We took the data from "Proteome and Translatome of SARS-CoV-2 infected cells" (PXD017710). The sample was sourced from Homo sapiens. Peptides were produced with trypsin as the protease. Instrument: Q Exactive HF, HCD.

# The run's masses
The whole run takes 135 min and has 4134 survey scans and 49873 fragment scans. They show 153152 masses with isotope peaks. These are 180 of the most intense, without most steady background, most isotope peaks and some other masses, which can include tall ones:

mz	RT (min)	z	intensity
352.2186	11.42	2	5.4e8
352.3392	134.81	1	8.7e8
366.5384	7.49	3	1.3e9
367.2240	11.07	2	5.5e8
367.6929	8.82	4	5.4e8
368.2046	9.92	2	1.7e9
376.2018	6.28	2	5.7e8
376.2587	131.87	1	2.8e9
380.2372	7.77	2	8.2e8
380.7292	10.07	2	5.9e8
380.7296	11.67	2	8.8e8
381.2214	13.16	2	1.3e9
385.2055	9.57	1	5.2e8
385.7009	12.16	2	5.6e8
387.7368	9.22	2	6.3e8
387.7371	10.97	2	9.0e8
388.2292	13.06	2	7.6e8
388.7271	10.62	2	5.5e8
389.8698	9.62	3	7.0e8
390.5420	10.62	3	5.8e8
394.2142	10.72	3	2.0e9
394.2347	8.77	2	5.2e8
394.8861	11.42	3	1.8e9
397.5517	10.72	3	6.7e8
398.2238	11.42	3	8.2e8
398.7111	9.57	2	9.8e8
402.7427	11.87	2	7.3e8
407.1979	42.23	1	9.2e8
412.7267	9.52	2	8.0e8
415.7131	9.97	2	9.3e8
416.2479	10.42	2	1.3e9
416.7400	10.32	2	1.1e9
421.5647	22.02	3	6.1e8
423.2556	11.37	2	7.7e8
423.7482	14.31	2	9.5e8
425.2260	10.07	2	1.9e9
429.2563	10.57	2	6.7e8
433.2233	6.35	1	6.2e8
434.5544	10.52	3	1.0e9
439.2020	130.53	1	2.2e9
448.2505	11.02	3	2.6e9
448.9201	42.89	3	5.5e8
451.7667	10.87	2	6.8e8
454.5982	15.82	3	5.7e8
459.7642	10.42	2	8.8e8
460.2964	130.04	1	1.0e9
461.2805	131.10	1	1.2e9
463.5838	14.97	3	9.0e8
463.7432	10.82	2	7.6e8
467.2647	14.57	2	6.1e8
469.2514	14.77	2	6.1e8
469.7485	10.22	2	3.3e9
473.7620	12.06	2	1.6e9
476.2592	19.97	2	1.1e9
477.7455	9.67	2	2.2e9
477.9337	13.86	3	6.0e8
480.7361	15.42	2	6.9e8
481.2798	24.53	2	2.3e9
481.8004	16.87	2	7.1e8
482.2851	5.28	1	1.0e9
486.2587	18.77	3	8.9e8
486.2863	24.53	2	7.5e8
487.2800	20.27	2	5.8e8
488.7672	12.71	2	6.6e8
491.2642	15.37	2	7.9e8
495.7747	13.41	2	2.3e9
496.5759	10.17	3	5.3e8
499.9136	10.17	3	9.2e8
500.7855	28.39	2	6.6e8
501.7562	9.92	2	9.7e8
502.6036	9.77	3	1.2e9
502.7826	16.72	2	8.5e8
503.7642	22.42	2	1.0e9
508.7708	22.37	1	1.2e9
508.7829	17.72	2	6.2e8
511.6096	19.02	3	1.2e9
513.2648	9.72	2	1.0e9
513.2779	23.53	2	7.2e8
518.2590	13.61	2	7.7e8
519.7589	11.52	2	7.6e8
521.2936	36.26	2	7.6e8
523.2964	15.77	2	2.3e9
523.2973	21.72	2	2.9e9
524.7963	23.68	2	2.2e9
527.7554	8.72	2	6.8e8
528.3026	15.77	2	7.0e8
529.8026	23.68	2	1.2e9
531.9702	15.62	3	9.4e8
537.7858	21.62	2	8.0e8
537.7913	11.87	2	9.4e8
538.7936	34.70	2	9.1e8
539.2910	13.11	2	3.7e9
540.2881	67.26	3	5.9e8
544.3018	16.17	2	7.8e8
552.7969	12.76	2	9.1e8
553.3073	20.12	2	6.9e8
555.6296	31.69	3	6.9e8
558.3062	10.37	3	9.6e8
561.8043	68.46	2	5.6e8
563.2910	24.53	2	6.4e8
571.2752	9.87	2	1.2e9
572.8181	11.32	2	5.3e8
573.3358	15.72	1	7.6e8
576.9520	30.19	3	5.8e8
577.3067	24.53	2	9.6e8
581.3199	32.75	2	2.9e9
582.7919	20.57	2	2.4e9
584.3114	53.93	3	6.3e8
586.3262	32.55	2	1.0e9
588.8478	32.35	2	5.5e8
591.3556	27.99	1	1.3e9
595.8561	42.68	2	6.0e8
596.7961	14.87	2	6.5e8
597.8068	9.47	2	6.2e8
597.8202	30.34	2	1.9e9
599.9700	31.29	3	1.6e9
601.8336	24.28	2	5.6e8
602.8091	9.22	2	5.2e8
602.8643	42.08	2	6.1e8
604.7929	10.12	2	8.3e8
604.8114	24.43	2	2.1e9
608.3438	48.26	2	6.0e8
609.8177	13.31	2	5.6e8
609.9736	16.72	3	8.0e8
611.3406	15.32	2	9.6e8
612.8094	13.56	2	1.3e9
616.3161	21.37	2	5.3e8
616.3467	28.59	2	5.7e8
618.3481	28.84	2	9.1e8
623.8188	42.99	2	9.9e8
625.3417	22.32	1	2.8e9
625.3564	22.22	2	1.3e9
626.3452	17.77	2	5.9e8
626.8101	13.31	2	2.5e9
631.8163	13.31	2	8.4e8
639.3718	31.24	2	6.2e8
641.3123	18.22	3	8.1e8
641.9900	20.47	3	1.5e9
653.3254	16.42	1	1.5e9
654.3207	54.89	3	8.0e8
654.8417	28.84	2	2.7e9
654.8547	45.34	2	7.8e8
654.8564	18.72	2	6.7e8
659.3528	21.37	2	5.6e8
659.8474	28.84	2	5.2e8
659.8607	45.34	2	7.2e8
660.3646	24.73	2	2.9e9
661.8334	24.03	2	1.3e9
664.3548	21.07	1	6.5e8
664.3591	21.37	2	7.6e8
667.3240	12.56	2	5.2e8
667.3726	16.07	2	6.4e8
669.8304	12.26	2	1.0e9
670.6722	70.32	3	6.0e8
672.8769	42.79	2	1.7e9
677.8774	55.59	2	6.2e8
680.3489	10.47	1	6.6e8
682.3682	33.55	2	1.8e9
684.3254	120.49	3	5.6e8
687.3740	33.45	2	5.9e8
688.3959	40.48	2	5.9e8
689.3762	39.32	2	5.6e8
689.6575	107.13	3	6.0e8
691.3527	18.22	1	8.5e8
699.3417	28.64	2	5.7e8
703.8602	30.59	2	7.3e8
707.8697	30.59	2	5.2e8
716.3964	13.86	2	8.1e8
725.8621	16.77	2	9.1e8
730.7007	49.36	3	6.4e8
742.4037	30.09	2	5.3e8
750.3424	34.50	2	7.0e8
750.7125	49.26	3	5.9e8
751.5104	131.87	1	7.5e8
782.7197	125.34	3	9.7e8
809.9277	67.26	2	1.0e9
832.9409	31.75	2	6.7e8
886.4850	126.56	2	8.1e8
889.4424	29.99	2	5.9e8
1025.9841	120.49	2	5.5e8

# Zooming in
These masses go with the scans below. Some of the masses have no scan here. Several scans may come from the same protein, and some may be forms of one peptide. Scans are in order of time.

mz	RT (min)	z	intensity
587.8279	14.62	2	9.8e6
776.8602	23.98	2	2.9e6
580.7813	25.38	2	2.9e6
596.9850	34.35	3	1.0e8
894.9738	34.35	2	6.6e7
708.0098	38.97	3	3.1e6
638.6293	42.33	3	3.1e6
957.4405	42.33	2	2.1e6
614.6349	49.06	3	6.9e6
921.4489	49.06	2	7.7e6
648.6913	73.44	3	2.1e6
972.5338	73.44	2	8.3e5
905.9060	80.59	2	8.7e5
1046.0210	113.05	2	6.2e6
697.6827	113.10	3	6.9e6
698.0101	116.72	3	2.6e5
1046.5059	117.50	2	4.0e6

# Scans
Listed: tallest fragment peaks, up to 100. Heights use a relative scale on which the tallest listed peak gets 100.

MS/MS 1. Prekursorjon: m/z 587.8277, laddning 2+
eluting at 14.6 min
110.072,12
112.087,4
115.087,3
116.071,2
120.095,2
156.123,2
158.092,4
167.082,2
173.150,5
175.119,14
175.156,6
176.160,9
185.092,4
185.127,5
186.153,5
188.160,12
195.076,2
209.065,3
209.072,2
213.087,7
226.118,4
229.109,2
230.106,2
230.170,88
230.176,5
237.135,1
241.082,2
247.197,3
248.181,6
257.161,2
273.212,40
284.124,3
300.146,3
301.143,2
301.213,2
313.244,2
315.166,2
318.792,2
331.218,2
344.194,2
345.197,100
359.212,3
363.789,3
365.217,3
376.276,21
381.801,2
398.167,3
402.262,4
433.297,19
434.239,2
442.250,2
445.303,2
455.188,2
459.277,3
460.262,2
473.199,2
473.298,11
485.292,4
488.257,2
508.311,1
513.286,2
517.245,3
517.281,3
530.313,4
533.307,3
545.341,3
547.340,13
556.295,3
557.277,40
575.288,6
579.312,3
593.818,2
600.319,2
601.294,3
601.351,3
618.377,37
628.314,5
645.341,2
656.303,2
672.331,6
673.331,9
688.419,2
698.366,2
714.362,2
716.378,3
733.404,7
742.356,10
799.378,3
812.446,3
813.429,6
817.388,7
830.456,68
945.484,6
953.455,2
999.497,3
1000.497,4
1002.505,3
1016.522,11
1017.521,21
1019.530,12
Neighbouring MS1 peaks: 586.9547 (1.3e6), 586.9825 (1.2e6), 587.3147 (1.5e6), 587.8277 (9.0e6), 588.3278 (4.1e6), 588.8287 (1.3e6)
Matches: {"(+229.16)-DPDANGK(+229.16)": "almost certain"}
From: NADH dehydrogenase [ubiquinone] 1 alpha subcomplex subunit 9, mitochondrial (NDUFA9, Q16795)
Assignments: 185.092 [internal PD-CO]; 213.087 [internal PD]; 230.170 [intact tag]; 284.124 [internal PDA]; 345.197 [b1]; 376.276 [y1]; 398.167 [internal PDAN]; 433.297 [y2]; 442.250 [b2]; 455.188 [internal PDANG]; 530.313 [y3-NH3]; 547.340 [y3]; 557.277 [b3]; 579.312 [prec-NH3 2+]; 600.319 [a4]; 601.351 [y4-NH3]; 618.377 [y4]; 628.314 [b4]; 714.362 [a5]; 716.378 [y5-NH3]; 733.404 [y5]; 742.356 [b5]; 799.378 [b6]; 812.446 [y6-H2O]; 813.429 [y6-NH3]; 830.456 [y6]

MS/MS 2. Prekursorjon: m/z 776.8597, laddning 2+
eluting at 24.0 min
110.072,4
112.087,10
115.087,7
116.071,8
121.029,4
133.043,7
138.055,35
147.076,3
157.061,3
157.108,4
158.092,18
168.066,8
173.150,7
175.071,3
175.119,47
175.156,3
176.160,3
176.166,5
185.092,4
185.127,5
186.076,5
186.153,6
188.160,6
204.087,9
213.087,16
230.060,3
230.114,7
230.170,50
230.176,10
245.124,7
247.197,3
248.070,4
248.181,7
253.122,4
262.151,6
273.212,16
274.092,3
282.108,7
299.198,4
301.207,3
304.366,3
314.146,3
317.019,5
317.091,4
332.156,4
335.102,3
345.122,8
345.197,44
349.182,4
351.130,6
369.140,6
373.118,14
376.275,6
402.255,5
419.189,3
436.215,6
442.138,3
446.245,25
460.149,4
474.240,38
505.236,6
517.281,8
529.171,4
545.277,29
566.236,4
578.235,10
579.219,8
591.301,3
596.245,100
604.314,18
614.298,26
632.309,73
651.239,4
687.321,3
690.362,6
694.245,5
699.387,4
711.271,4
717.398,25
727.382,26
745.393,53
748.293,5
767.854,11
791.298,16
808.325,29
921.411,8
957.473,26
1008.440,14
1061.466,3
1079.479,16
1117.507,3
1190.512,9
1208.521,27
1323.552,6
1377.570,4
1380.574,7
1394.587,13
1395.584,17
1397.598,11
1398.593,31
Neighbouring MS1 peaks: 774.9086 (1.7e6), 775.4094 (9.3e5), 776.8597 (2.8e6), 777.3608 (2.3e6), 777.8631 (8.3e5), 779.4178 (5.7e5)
Matches: {"(+229.16)-DEASLPDC(+57.02)SSSR": "almost certain"}
From: Myocardin-related transcription factor B (MRTFB, Q9ULH7)
Assignments: 112.087 [immonium R-NH3]; 133.043 [immonium C(cam)]; 147.076 [internal SS-CO]; 157.061 [internal SS-H2O]; 157.108 [y1-H2O]; 158.092 [y1-NH3]; 175.071 [internal SS]; 175.119 [y1]; 185.092 [internal PD-CO]; 213.087 [internal PD]; 230.060 [internal C(+57.02)S-H2O]; 230.170 [intact tag]; 245.124 [y2-NH3]; 248.070 [internal C(+57.02)S]; 262.151 [y2]; 317.091 [internal C(+57.02)SS-H2O]; 332.156 [y3-NH3]; 335.102 [internal C(+57.02)SS]; 345.197 [b1]; 349.182 [y3]; 373.118 [internal PDC(+57.02)]; 419.189 [y4-NH3]; 436.215 [y4]; 446.245 [a2]; 460.149 [internal PDC(+57.02)S]; 474.240 [b2]; 517.281 [a3]; 545.277 [b3]; 578.235 [y5-H2O]; 579.219 [y5-NH3]; 596.245 [y5]; 604.314 [a4]; 614.298 [b4-H2O]; 632.309 [b4]; 694.245 [y6-NH3]; 711.271 [y6]; 717.398 [a5]; 727.382 [b5-H2O]; 745.393 [b5]; 767.854 [prec-H2O 2+]; 791.298 [y7-NH3]; 808.325 [y7]; 921.411 [y8]; 957.473 [b7]; 1008.440 [y9]; 1061.466 [y10-H2O]; 1079.479 [y10]; 1117.507 [b8]; 1190.512 [y11-H2O]; 1208.521 [y11]

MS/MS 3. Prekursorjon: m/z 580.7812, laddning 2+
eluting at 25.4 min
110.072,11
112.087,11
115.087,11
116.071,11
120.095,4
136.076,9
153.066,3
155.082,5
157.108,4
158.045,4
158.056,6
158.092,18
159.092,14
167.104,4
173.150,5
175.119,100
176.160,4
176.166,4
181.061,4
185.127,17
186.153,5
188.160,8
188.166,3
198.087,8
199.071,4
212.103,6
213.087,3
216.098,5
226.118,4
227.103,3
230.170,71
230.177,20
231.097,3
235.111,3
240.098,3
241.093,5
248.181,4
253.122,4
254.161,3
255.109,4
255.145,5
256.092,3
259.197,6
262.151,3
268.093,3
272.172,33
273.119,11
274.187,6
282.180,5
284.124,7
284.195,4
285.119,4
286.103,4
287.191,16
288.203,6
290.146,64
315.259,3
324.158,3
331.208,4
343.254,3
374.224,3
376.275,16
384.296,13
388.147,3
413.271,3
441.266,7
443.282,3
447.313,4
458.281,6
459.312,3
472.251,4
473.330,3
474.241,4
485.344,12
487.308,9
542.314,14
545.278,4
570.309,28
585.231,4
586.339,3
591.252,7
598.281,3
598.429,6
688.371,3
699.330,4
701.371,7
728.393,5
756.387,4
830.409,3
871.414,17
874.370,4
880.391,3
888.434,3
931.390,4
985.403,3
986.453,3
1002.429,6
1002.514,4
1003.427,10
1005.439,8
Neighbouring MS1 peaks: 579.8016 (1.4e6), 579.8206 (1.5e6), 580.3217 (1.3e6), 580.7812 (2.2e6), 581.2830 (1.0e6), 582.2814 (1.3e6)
Matches: {"(+229.16)-GPGEWDDR": "almost certain"}
From: Protein lifeguard 3 (TMBIM1, Q969X1)
Assignments: 112.087 [immonium R-NH3]; 157.108 [y1-H2O]; 158.092 [y1-NH3]; 159.092 [immonium W]; 175.119 [y1]; 230.170 [intact tag]; 259.197 [a1]; 273.119 [y2-NH3]; 284.124 [internal PGE]; 287.191 [b1]; 290.146 [y2]; 388.147 [y3-NH3]; 413.271 [a3]; 441.266 [b3]; 542.314 [a4]; 570.309 [b4]; 585.231 [internal PGEWD]; 591.252 [y4]; 728.393 [a5]; 756.387 [b5]; 871.414 [b6]; 874.370 [y7]

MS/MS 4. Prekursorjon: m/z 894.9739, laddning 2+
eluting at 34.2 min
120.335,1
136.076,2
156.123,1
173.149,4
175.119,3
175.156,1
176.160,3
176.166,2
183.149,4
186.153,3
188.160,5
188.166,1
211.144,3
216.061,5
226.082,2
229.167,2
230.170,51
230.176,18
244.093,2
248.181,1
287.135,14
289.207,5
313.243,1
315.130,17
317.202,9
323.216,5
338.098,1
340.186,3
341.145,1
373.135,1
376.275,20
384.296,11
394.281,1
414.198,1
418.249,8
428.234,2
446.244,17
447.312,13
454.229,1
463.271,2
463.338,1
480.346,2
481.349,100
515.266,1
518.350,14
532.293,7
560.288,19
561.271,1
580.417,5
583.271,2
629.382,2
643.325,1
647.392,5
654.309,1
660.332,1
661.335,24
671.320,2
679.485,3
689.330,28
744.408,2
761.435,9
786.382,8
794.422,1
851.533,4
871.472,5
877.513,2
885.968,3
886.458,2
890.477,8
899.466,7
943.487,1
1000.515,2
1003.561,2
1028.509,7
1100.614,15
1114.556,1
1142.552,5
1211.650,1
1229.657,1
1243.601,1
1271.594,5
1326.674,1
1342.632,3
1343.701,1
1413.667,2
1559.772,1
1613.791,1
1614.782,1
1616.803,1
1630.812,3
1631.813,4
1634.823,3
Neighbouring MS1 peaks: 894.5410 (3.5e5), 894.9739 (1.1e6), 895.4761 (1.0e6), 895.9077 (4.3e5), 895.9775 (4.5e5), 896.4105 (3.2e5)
Matches: {"(+229.16)-SENEPIENEAAK(+229.16)": "almost certain"}
From: Succinate--CoA ligase [GDP-forming] subunit beta, mitochondrial (SUCLG2, Q96I99)
Assignments: 230.170 [intact tag]; 289.207 [a1]; 315.130 [internal NEA]; 317.202 [b1]; 340.186 [internal EPI]; 341.145 [internal NEP]; 373.135 [internal ENE]; 376.275 [y1]; 418.249 [a2]; 428.234 [b2-H2O]; 446.244 [b2]; 447.312 [y2]; 454.229 [internal NEPI]; 518.350 [y3]; 532.293 [a3]; 560.288 [b3]; 583.271 [internal PIENE]; 629.382 [y4-H2O]; 647.392 [y4]; 654.309 [internal PIENEA]; 661.335 [a4]; 671.320 [b4-H2O]; 689.330 [b4]; 744.408 [y5-NH3]; 761.435 [y5]; 786.382 [b5]; 871.472 [a6]; 885.968 [prec-H2O 2+]; 886.458 [prec-NH3 2+]; 890.477 [y6]; 899.466 [b6]; 1000.515 [a7]; 1003.561 [y7]; 1028.509 [b7]; 1100.614 [y8]; 1114.556 [a8]; 1142.552 [b8]; 1211.650 [y9-H2O]; 1229.657 [y9]; 1243.601 [a9]; 1271.594 [b9]; 1326.674 [y10-NH3]; 1342.632 [b10]; 1343.701 [y10]; 1413.667 [b11]

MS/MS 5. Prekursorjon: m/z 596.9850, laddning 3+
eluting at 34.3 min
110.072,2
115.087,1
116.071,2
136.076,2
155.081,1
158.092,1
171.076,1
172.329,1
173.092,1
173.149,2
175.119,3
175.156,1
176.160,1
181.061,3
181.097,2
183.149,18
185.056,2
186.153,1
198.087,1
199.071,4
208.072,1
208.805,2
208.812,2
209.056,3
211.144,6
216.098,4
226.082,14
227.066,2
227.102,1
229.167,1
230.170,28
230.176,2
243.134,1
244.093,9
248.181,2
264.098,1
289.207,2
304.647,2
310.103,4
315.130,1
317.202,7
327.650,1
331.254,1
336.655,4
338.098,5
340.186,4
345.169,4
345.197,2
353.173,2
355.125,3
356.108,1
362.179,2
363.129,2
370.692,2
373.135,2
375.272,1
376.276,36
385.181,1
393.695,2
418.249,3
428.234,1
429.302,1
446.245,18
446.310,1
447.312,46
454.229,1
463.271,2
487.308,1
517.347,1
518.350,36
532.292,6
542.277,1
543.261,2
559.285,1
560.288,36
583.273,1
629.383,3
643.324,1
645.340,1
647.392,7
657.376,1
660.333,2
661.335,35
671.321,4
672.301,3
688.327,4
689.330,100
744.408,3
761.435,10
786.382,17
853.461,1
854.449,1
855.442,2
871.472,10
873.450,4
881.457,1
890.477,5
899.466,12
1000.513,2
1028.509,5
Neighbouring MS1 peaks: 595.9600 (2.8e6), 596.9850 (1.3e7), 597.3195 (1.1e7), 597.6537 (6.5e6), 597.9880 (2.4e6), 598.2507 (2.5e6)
The same neutral mass as scan 4, in a different charge state and at about the same time. Recurring here: scan 4's b6, b7, y1, y2, y3, y4, y5 and y6.
Matches: {"(+229.16)-SENEPIENEAAK(+229.16)": "almost certain"}
From: Succinate--CoA ligase [GDP-forming] subunit beta, mitochondrial (SUCLG2, Q96I99)
Assignments: 183.149 [internal PI-CO]; 211.144 [internal PI]; 216.098 [internal EN-CO]; 226.082 [internal EN-H2O]; 227.102 [internal EP]; 230.170 [intact tag]; 243.134 [internal IE]; 244.093 [internal EN]; 289.207 [a1]; 315.130 [internal NEA]; 317.202 [b1]; 340.186 [internal EPI]; 355.125 [internal ENE-H2O]; 373.135 [internal ENE]; 376.276 [y1]; 418.249 [a2]; 428.234 [b2-H2O]; 429.302 [y2-H2O]; 446.245 [b2]; 447.312 [y2]; 454.229 [internal NEPI]; 518.350 [y3]; 532.292 [a3]; 542.277 [b3-H2O]; 543.261 [b3-NH3]; 560.288 [b3]; 583.273 [internal PIENE]; 629.383 [y4-H2O]; 647.392 [y4]; 661.335 [a4]; 671.321 [b4-H2O]; 672.301 [b4-NH3]; 689.330 [b4]; 744.408 [y5-NH3]; 761.435 [y5]; 786.382 [b5]; 871.472 [a6]; 873.450 [y6-NH3]; 881.457 [b6-H2O]; 890.477 [y6]; 899.466 [b6]; 1000.513 [a7]; 1028.509 [b7]

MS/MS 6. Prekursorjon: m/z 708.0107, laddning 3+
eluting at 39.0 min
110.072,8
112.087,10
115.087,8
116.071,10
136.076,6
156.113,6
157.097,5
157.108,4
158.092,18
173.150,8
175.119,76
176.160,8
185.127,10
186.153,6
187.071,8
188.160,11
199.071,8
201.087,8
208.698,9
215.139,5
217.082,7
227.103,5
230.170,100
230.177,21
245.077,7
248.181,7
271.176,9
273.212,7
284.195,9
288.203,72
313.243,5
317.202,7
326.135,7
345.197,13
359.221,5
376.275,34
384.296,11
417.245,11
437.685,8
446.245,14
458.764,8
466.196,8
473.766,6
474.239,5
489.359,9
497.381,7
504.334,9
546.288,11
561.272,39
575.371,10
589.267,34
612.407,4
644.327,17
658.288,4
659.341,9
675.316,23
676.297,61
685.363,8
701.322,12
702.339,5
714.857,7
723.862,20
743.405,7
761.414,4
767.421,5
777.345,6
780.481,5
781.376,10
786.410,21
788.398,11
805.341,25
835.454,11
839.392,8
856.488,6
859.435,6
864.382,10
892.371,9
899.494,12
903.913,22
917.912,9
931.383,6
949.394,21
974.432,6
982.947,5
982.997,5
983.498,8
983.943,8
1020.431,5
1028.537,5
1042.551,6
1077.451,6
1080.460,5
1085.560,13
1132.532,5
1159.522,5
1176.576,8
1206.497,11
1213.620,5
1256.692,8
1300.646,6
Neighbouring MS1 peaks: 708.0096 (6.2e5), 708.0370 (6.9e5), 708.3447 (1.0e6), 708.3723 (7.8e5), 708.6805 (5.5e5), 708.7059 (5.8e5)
Matches: {"(+229.16)-SEDDESGAGELTREELR": "almost certain"}
From: DNA replication licensing factor MCM7 (MCM7, P33993)
Assignments: 112.087 [immonium R-NH3]; 157.108 [y1-H2O]; 158.092 [y1-NH3]; 175.119 [y1]; 187.071 [internal GE]; 199.071 [internal ES-H2O]; 215.139 [internal LT]; 217.082 [internal ES]; 230.170 [intact tag]; 245.077 [internal ED]; 271.176 [y2-NH3]; 288.203 [y2]; 317.202 [b1]; 417.245 [y3]; 446.245 [b2]; 458.764 [y7 2+]; 546.288 [y4]; 561.272 [b3]; 658.288 [b4-H2O]; 659.341 [y12 2+]; 676.297 [b4]; 685.363 [y5-NH3]; 714.857 [y13-H2O 2+]; 723.862 [y13 2+]; 777.345 [a5]; 781.376 [y14 2+]; 786.410 [y6-NH3]; 805.341 [b5]; 864.382 [a6]; 892.371 [b6]; 899.494 [y7-NH3]; 917.912 [b15 2+]; 931.383 [b7-H2O]; 949.394 [b7]; 1020.431 [b8]; 1028.537 [y8-NH3]; 1077.451 [b9]; 1085.560 [y9-NH3]; 1206.497 [b10]; 1213.620 [y11-NH3]; 1300.646 [y12-NH3]

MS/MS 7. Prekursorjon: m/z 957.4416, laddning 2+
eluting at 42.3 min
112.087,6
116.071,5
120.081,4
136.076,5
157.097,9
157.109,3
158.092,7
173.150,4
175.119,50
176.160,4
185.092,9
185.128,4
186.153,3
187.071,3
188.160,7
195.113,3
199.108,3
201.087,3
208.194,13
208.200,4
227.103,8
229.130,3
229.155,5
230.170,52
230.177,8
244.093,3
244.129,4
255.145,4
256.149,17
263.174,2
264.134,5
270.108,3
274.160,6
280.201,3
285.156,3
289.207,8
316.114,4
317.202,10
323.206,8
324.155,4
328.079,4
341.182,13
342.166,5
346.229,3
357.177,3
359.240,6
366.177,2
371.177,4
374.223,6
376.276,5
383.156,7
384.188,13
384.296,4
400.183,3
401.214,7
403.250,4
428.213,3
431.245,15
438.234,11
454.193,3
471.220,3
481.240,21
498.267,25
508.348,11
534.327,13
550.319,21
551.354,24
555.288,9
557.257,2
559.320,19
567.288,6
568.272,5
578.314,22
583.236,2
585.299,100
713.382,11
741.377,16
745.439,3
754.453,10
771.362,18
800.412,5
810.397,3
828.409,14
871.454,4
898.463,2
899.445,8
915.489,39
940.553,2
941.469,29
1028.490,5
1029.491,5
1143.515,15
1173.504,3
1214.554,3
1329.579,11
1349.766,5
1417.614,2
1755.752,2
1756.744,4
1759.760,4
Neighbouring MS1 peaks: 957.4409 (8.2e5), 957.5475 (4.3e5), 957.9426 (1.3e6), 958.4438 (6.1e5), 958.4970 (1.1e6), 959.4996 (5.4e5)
Matches: {"(+229.16)-SGGFYSAEDADSPPER": "almost certain"}
From: Spermatogenesis-associated protein 20 (SPATA20, Q8TB22)
Assignments: 112.087 [immonium R-NH3]; 120.081 [immonium F]; 136.076 [immonium Y]; 157.097 [internal SP-CO]; 157.109 [y1-H2O]; 158.092 [y1-NH3]; 175.119 [y1]; 185.092 [internal SP]; 187.071 [internal DA]; 195.113 [internal PP]; 199.108 [internal PE-CO]; 201.087 [internal AE]; 227.103 [internal PE]; 230.170 [intact tag]; 289.207 [a1]; 316.114 [internal AED]; 317.202 [b1]; 324.155 [internal PPE]; 346.229 [a2]; 374.223 [b2]; 384.188 [y3-NH3]; 401.214 [y3]; 403.250 [a3]; 431.245 [b3]; 481.240 [y4-NH3]; 498.267 [y4]; 550.319 [a4]; 567.288 [y5-H2O]; 568.272 [y5-NH3]; 578.314 [b4]; 585.299 [y5]; 713.382 [a5]; 741.377 [b5]; 771.362 [y7]; 800.412 [a6]; 810.397 [b6-H2O]; 828.409 [b6]; 871.454 [a7]; 899.445 [b7]; 1028.490 [b8]; 1029.491 [b8 13C]; 1143.515 [b9]; 1173.504 [y11]; 1214.554 [b10]; 1329.579 [b11]

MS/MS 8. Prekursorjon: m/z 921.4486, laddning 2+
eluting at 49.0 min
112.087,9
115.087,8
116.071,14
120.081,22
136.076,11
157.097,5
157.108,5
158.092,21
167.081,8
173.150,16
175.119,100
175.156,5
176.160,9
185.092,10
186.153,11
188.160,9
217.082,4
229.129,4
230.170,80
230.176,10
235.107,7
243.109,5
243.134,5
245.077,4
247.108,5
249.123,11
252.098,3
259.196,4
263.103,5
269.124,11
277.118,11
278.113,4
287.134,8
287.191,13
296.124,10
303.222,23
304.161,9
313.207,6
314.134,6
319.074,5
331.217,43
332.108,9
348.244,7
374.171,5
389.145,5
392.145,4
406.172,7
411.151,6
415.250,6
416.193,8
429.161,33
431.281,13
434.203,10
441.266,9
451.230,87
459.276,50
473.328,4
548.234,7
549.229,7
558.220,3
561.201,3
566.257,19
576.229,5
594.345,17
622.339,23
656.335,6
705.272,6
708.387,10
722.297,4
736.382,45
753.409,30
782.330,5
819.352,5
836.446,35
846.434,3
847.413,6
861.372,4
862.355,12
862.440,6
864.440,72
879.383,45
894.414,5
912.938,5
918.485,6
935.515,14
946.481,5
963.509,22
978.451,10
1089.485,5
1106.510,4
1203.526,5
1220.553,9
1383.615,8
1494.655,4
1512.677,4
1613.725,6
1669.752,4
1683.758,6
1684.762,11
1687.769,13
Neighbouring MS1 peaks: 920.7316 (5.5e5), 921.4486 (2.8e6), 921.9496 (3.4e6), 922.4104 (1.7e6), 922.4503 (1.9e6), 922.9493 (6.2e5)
Matches: {"(+229.16)-TQYNQVPSEDFER": "almost certain"}
From: Coxsackievirus and adenovirus receptor (CXADR, P78310)
Assignments: 112.087 [immonium R-NH3]; 120.081 [immonium F]; 136.076 [immonium Y]; 157.097 [internal PS-CO]; 157.108 [y1-H2O]; 158.092 [y1-NH3]; 167.081 [internal PS-H2O]; 175.119 [y1]; 185.092 [internal PS]; 217.082 [internal SE]; 230.170 [intact tag]; 235.107 [internal DF-CO]; 243.109 [internal NQ]; 245.077 [internal ED]; 249.123 [internal FE-CO]; 263.103 [internal DF]; 277.118 [internal FE]; 278.113 [internal YN]; 287.134 [y2-NH3]; 296.124 [internal PSE-H2O]; 303.222 [a1]; 304.161 [y2]; 314.134 [internal PSE]; 331.217 [b1]; 332.108 [internal SED]; 392.145 [internal EDF]; 406.172 [internal QYN]; 429.161 [internal PSED]; 431.281 [a2]; 434.203 [y3-NH3]; 441.266 [b2-H2O]; 451.230 [y3]; 459.276 [b2]; 549.229 [y4-NH3]; 566.257 [y4]; 576.229 [internal PSEDF]; 594.345 [a3]; 622.339 [b3]; 705.272 [internal PSEDFE]; 708.387 [a4]; 736.382 [b4]; 782.330 [y6]; 836.446 [a5]; 846.434 [b5-H2O]; 847.413 [b5-NH3]; 861.372 [y7-H2O]; 862.355 [y7-NH3]; 864.440 [b5]; 879.383 [y7]; 912.938 [prec-NH3 2+]; 935.515 [a6]; 946.481 [b6-NH3]; 963.509 [b6]; 978.451 [y8]; 1089.485 [y9-NH3]; 1106.510 [y9]; 1203.526 [y10-NH3]; 1220.553 [y10]; 1383.615 [y11]; 1494.655 [y12-NH3]

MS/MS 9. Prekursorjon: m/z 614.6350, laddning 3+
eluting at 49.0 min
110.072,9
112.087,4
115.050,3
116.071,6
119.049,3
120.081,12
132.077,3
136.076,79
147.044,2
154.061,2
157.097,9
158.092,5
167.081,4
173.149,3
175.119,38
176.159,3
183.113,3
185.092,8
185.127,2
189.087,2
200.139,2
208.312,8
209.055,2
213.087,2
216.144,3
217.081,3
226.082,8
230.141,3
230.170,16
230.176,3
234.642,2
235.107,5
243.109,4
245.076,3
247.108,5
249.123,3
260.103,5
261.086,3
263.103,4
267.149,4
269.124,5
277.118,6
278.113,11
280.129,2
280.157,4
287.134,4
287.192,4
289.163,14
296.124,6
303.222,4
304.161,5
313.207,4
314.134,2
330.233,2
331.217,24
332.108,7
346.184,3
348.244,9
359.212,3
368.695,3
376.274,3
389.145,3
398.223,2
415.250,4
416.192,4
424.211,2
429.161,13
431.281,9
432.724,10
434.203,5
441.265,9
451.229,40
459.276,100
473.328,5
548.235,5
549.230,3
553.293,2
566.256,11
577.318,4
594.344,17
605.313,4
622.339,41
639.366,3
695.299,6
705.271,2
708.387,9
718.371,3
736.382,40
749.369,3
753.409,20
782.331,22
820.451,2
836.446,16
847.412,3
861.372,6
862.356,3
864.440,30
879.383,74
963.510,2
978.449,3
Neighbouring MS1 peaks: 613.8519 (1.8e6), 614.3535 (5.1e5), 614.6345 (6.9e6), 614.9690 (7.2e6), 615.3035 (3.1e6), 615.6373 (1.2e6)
Same neutral mass as scan 8, in a different charge state and at about the same time. Recurring here: that scan's b6, y1, y2, y3, y4, y6, y7 and y8.
Matches: {"(+229.16)-TQYNQVPSEDFER": "almost certain"}
From: Coxsackievirus and adenovirus receptor (CXADR, P78310)
Assignments: 112.087 [immonium R-NH3]; 120.081 [immonium F]; 136.076 [immonium Y]; 157.097 [internal PS-CO]; 158.092 [y1-NH3]; 167.081 [internal PS-H2O]; 175.119 [y1]; 185.092 [internal PS]; 189.087 [internal SE-CO]; 217.081 [internal SE]; 230.170 [intact tag]; 235.107 [internal DF-CO]; 243.109 [internal NQ]; 245.076 [internal ED]; 249.123 [internal FE-CO]; 263.103 [internal DF]; 277.118 [internal FE]; 278.113 [internal YN]; 287.134 [y2-NH3]; 296.124 [internal PSE-H2O]; 303.222 [a1]; 304.161 [y2]; 314.134 [internal PSE]; 331.217 [b1]; 332.108 [internal SED]; 429.161 [internal PSED]; 431.281 [a2]; 434.203 [y3-NH3]; 441.265 [b2-H2O]; 451.229 [y3]; 459.276 [b2]; 549.230 [y4-NH3]; 566.256 [y4]; 594.344 [a3]; 605.313 [b3-NH3]; 622.339 [b3]; 695.299 [y5]; 705.271 [internal PSEDFE]; 708.387 [a4]; 718.371 [b4-H2O]; 736.382 [b4]; 782.331 [y6]; 836.446 [a5]; 847.412 [b5-NH3]; 861.372 [y7-H2O]; 862.356 [y7-NH3]; 864.440 [b5]; 879.383 [y7]; 963.510 [b6]; 978.449 [y8]

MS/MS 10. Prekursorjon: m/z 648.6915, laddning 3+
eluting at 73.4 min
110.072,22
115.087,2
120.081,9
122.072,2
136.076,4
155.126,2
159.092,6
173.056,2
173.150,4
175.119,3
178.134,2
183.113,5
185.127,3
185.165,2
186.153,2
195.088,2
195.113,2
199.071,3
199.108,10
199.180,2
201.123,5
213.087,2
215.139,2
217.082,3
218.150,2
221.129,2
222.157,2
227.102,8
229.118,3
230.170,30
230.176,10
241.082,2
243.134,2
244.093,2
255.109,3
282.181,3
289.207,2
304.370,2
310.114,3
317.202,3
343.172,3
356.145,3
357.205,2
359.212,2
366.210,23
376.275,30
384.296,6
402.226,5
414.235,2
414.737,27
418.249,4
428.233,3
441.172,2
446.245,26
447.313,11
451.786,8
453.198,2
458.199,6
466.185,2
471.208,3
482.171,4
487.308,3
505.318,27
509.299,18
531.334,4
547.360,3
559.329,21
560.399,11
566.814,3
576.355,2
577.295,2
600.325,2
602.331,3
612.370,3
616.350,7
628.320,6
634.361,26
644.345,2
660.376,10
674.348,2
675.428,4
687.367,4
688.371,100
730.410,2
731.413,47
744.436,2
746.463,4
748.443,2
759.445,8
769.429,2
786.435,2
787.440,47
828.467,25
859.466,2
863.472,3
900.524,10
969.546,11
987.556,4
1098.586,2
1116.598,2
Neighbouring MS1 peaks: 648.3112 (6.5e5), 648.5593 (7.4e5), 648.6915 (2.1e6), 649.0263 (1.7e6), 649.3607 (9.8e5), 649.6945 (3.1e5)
Matches: {"(+229.16)-SEIEVISEPPEEK(+229.16)": "almost certain"}
From: SLIT-ROBO Rho GTPase-activating protein 2 (SRGAP2, O75044)
Assignments: 183.113 [internal IS-H2O]; 195.113 [internal PP]; 199.071 [internal SE-H2O]; 199.108 [internal EP-CO]; 201.123 [internal IS]; 215.139 [internal EI-CO]; 217.082 [internal SE]; 227.102 [internal EP]; 229.118 [internal EV]; 230.170 [intact tag]; 243.134 [internal EI]; 289.207 [a1]; 317.202 [b1]; 356.145 [internal PEE]; 357.205 [y4-H2O 2+]; 366.210 [y4 2+]; 376.275 [y1]; 414.737 [y5 2+]; 418.249 [a2]; 428.233 [b2-H2O]; 446.245 [b2]; 453.198 [internal EPPE]; 487.308 [y2-H2O]; 505.318 [y2]; 531.334 [a3]; 559.329 [b3]; 616.350 [y3-H2O]; 634.361 [y3]; 660.376 [a4]; 688.371 [b4]; 731.413 [y4]; 759.445 [a5]; 769.429 [b5-H2O]; 787.440 [b5]; 828.467 [y5]; 900.524 [b6]; 969.546 [b7-H2O]; 987.556 [b7]; 1098.586 [b8-H2O]; 1116.598 [b8]

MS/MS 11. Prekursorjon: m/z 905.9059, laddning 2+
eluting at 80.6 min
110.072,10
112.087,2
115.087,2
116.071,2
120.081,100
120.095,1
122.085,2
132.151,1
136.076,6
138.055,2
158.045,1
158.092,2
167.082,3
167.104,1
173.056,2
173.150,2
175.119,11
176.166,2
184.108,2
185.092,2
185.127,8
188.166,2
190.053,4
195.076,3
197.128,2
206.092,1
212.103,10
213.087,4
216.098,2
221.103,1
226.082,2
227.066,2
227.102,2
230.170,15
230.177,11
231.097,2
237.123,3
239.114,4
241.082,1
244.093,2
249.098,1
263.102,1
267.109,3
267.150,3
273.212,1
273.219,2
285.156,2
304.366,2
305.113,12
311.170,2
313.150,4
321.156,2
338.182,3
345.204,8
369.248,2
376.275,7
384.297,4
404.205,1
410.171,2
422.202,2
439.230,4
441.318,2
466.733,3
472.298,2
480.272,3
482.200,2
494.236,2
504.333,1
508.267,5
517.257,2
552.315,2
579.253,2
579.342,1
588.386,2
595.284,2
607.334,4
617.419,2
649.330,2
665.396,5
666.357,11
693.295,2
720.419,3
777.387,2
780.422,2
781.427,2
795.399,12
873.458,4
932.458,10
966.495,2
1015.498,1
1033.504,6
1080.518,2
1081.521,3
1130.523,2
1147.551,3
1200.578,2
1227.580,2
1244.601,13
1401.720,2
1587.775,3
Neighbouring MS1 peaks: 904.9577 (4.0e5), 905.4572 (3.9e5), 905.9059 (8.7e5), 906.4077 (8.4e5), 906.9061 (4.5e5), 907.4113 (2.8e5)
Matches: not identified

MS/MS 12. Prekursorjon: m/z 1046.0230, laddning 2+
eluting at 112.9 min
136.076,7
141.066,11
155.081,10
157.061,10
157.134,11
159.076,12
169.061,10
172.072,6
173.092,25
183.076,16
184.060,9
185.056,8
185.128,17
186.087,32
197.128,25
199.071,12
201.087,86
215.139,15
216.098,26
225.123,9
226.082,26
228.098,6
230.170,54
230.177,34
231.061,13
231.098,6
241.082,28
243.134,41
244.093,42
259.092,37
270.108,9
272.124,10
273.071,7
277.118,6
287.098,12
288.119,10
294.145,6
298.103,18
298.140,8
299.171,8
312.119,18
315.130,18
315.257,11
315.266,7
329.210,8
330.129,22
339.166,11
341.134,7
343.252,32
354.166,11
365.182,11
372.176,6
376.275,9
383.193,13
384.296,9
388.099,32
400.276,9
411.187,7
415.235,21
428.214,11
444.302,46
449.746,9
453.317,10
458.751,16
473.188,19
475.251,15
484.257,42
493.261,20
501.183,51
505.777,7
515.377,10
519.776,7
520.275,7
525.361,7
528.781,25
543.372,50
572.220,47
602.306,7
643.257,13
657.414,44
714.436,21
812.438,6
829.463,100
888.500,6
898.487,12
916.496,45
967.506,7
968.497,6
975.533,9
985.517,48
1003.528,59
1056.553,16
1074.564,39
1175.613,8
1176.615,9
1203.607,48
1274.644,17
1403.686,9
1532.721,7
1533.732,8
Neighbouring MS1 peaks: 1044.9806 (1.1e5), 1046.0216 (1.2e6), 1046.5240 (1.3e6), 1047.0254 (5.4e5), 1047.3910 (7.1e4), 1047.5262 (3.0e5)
Matches: {"(+229.16)-ITVNGDSSAEAEELANEI": "almost certain"}
From: N-alpha-acetyltransferase 15, NatA auxiliary subunit (NAA15, Q9BXJ9)
Assignments: 230.170 [intact tag]; 243.134 [y2-H2O]; 270.108 [internal SAE-H2O]; 272.124 [internal AEA]; 287.098 [internal NGD]; 288.119 [internal SAE]; 299.171 [internal LAN]; 312.119 [internal EAE-H2O]; 315.130 [internal ANE]; 315.257 [a1]; 330.129 [internal EAE]; 343.252 [b1]; 354.166 [internal EEL-H2O]; 372.176 [internal EEL]; 428.214 [y4-H2O]; 444.302 [b2]; 515.377 [a3]; 525.361 [b3-H2O]; 543.372 [b3]; 657.414 [b4]; 714.436 [b5]; 812.438 [b6-NH3]; 829.463 [b6]; 888.500 [a7]; 898.487 [b7-H2O]; 916.496 [b7]; 975.533 [a8]; 985.517 [b8-H2O]; 1003.528 [b8]; 1056.553 [b9-H2O]; 1074.564 [b9]; 1175.613 [a10]; 1176.615 [a10 13C]; 1203.607 [b10]; 1274.644 [b11]; 1403.686 [b12]; 1532.721 [b13]; 1533.732 [b13 13C]

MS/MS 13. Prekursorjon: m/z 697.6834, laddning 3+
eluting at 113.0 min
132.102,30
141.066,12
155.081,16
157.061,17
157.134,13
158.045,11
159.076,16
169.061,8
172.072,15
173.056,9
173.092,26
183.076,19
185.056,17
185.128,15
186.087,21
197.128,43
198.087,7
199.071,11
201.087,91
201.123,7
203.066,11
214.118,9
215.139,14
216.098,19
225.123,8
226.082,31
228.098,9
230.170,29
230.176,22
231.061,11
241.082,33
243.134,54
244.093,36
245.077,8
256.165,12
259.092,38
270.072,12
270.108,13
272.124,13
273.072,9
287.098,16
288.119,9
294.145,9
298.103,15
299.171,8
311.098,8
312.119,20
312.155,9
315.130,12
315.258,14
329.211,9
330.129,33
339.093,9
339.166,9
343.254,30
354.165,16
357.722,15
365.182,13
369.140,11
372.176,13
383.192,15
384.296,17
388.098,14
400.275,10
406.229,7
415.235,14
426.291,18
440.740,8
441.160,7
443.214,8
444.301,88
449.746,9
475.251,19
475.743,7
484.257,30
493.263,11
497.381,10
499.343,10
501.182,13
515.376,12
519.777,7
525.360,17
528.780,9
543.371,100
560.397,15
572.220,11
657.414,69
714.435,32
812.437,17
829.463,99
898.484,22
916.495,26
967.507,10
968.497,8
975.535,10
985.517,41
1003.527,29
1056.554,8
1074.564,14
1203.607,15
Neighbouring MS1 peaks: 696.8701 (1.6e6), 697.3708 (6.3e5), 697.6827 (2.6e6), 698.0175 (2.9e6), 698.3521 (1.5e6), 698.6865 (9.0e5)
Same neutral mass as scan 12, at another charge and at about the same time. Recurring here: that scan's b3, b4, b5, b6, b7, b8, b9 and b10.
Matches: {"(+229.16)-ITVNGDSSAEAEELANEI": "almost certain"}
From: N-alpha-acetyltransferase 15, NatA auxiliary subunit (NAA15, Q9BXJ9)
Assignments: 132.102 [y1]; 230.170 [intact tag]; 243.134 [y2-H2O]; 270.108 [internal SAE-H2O]; 272.124 [internal AEA]; 287.098 [internal NGD]; 288.119 [internal SAE]; 299.171 [internal LAN]; 312.119 [internal EAE-H2O]; 315.130 [internal ANE]; 315.258 [a1]; 330.129 [internal EAE]; 343.254 [b1]; 354.165 [internal EEL-H2O]; 372.176 [internal EEL]; 426.291 [b2-H2O]; 443.214 [internal AEEL]; 444.301 [b2]; 515.376 [a3]; 525.360 [b3-H2O]; 543.371 [b3]; 657.414 [b4]; 714.435 [b5]; 812.437 [b6-NH3]; 829.463 [b6]; 898.484 [b7-H2O]; 916.495 [b7]; 975.535 [a8]; 985.517 [b8-H2O]; 1003.527 [b8]; 1056.554 [b9-H2O]; 1074.564 [b9]; 1203.607 [b10]

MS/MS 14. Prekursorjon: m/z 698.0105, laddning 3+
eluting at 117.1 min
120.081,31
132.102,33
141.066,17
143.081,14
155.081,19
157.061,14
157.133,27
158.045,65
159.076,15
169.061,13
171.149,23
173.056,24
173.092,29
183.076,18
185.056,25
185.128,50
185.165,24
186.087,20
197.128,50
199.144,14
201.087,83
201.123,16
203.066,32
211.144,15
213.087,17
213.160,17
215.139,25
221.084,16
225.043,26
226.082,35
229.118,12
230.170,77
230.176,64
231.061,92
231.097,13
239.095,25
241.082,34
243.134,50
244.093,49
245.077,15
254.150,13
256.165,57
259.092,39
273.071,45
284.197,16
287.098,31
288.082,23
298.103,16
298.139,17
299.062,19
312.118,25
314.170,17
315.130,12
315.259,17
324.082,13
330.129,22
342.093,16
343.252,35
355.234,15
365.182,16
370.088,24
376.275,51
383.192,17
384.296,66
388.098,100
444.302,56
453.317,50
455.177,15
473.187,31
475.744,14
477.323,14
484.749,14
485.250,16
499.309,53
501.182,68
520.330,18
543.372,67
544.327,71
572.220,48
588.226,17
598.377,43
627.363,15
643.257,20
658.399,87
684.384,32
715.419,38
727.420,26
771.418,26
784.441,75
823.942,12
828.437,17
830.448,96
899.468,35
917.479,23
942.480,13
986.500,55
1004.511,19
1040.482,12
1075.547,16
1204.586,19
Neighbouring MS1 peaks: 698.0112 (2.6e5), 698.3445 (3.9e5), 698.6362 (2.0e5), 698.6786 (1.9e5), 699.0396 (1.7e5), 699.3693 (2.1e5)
Relative to scan 12, the neutral mass is about 0.98 Da heavier. The peaks in common include scan 12's b1, b2 and b3. Shifted by that mass: that scan's b4 to 658.399, b5 to 715.419, b6 to 830.448, b7 to 917.479, b8 to 1004.511.
Matches: {"(+229.16)-ITVN(+0.98)GDSSAEAEELANEI": "almost certain"}
From: N-alpha-acetyltransferase 15, NatA auxiliary subunit (NAA15, Q9BXJ9)
Assignments: 132.102 [y1]; 230.170 [intact tag]; 243.134 [y2-H2O]; 288.082 [internal N(+0.98)GD]; 312.118 [internal EAE-H2O]; 314.170 [internal ELA]; 315.130 [internal ANE]; 315.259 [a1]; 330.129 [internal EAE]; 343.252 [b1]; 444.302 [b2]; 543.372 [b3]; 658.399 [b4]; 715.419 [b5]; 830.448 [b6]; 899.468 [b7-H2O]; 917.479 [b7]; 986.500 [b8-H2O]; 1004.511 [b8]; 1075.547 [b9]; 1204.586 [b10]

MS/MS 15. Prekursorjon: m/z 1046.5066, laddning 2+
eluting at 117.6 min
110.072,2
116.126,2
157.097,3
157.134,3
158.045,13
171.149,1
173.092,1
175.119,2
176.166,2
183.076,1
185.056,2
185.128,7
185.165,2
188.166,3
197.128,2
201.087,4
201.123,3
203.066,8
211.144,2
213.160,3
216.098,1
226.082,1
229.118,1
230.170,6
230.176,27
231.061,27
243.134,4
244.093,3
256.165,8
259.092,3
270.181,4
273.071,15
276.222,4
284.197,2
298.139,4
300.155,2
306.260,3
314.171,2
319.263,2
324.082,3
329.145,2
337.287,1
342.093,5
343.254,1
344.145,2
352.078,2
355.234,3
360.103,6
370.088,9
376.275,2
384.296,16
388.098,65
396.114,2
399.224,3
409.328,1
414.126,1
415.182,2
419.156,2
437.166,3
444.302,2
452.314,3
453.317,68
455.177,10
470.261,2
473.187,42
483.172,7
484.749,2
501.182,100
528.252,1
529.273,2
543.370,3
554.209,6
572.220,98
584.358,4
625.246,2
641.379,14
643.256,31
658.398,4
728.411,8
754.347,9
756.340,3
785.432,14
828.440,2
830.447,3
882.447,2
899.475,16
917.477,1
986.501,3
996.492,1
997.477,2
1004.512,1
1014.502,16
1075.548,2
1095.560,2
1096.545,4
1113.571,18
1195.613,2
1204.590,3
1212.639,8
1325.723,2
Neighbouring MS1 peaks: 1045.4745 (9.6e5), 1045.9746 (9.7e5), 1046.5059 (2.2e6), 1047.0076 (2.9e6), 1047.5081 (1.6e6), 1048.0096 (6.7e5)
Same neutral mass as scan 14, at another charge. The peaks in common include that scan's b2, b3, b4, b6, b7, b8, b9 and b10.
Matches: {"(+229.16)-ITVN(+0.98)GDSSAEAEELANEI": "more likely than not"}
From: N-alpha-acetyltransferase 15, NatA auxiliary subunit (NAA15, Q9BXJ9), if the peptide is right
Assignments: 230.170 [intact tag]; 243.134 [y2-H2O]; 343.254 [b1]; 444.302 [b2]; 543.370 [b3]; 658.398 [b4]; 830.447 [b6]; 899.475 [b7-H2O]; 917.477 [b7]; 986.501 [b8-H2O]; 1004.512 [b8]; 1075.548 [b9]; 1204.590 [b10]

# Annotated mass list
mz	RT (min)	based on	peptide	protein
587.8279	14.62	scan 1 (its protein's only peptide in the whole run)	(+229.16)-DPDANGK(+229.16)	NDUFA9 (rests on one peptide)
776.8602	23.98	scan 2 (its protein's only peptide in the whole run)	(+229.16)-DEASLPDC(+57.02)SSSR	MRTFB (rests on one peptide)
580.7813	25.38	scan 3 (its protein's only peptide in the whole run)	(+229.16)-GPGEWDDR	TMBIM1 (rests on one peptide)
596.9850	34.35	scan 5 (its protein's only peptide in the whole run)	(+229.16)-SENEPIENEAAK(+229.16)	SUCLG2 (rests on one peptide)
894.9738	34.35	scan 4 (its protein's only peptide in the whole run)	(+229.16)-SENEPIENEAAK(+229.16)	SUCLG2 (rests on one peptide)
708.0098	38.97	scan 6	(+229.16)-SEDDESGAGELTREELR	MCM7
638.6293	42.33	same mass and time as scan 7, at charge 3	(+229.16)-SGGFYSAEDADSPPER	SPATA20
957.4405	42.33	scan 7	(+229.16)-SGGFYSAEDADSPPER	SPATA20
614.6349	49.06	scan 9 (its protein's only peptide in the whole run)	(+229.16)-TQYNQVPSEDFER	CXADR (rests on one peptide)
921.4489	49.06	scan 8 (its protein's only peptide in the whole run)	(+229.16)-TQYNQVPSEDFER	CXADR (rests on one peptide)
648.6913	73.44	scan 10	(+229.16)-SEIEVISEPPEEK(+229.16)	SRGAP2
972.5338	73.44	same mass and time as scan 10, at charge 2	(+229.16)-SEIEVISEPPEEK(+229.16)	SRGAP2
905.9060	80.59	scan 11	no label	-
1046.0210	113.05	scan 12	(+229.16)-ITVNGDSSAEAEELANEI	NAA15
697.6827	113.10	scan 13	(+229.16)-ITVNGDSSAEAEELANEI	NAA15
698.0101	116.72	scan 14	(+229.16)-ITVN(+0.98)GDSSAEAEELANEI	NAA15
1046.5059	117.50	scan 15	(+229.16)-ITVN(+0.98)GDSSAEAEELANEI (uncertain)	NAA15, if the peptide is right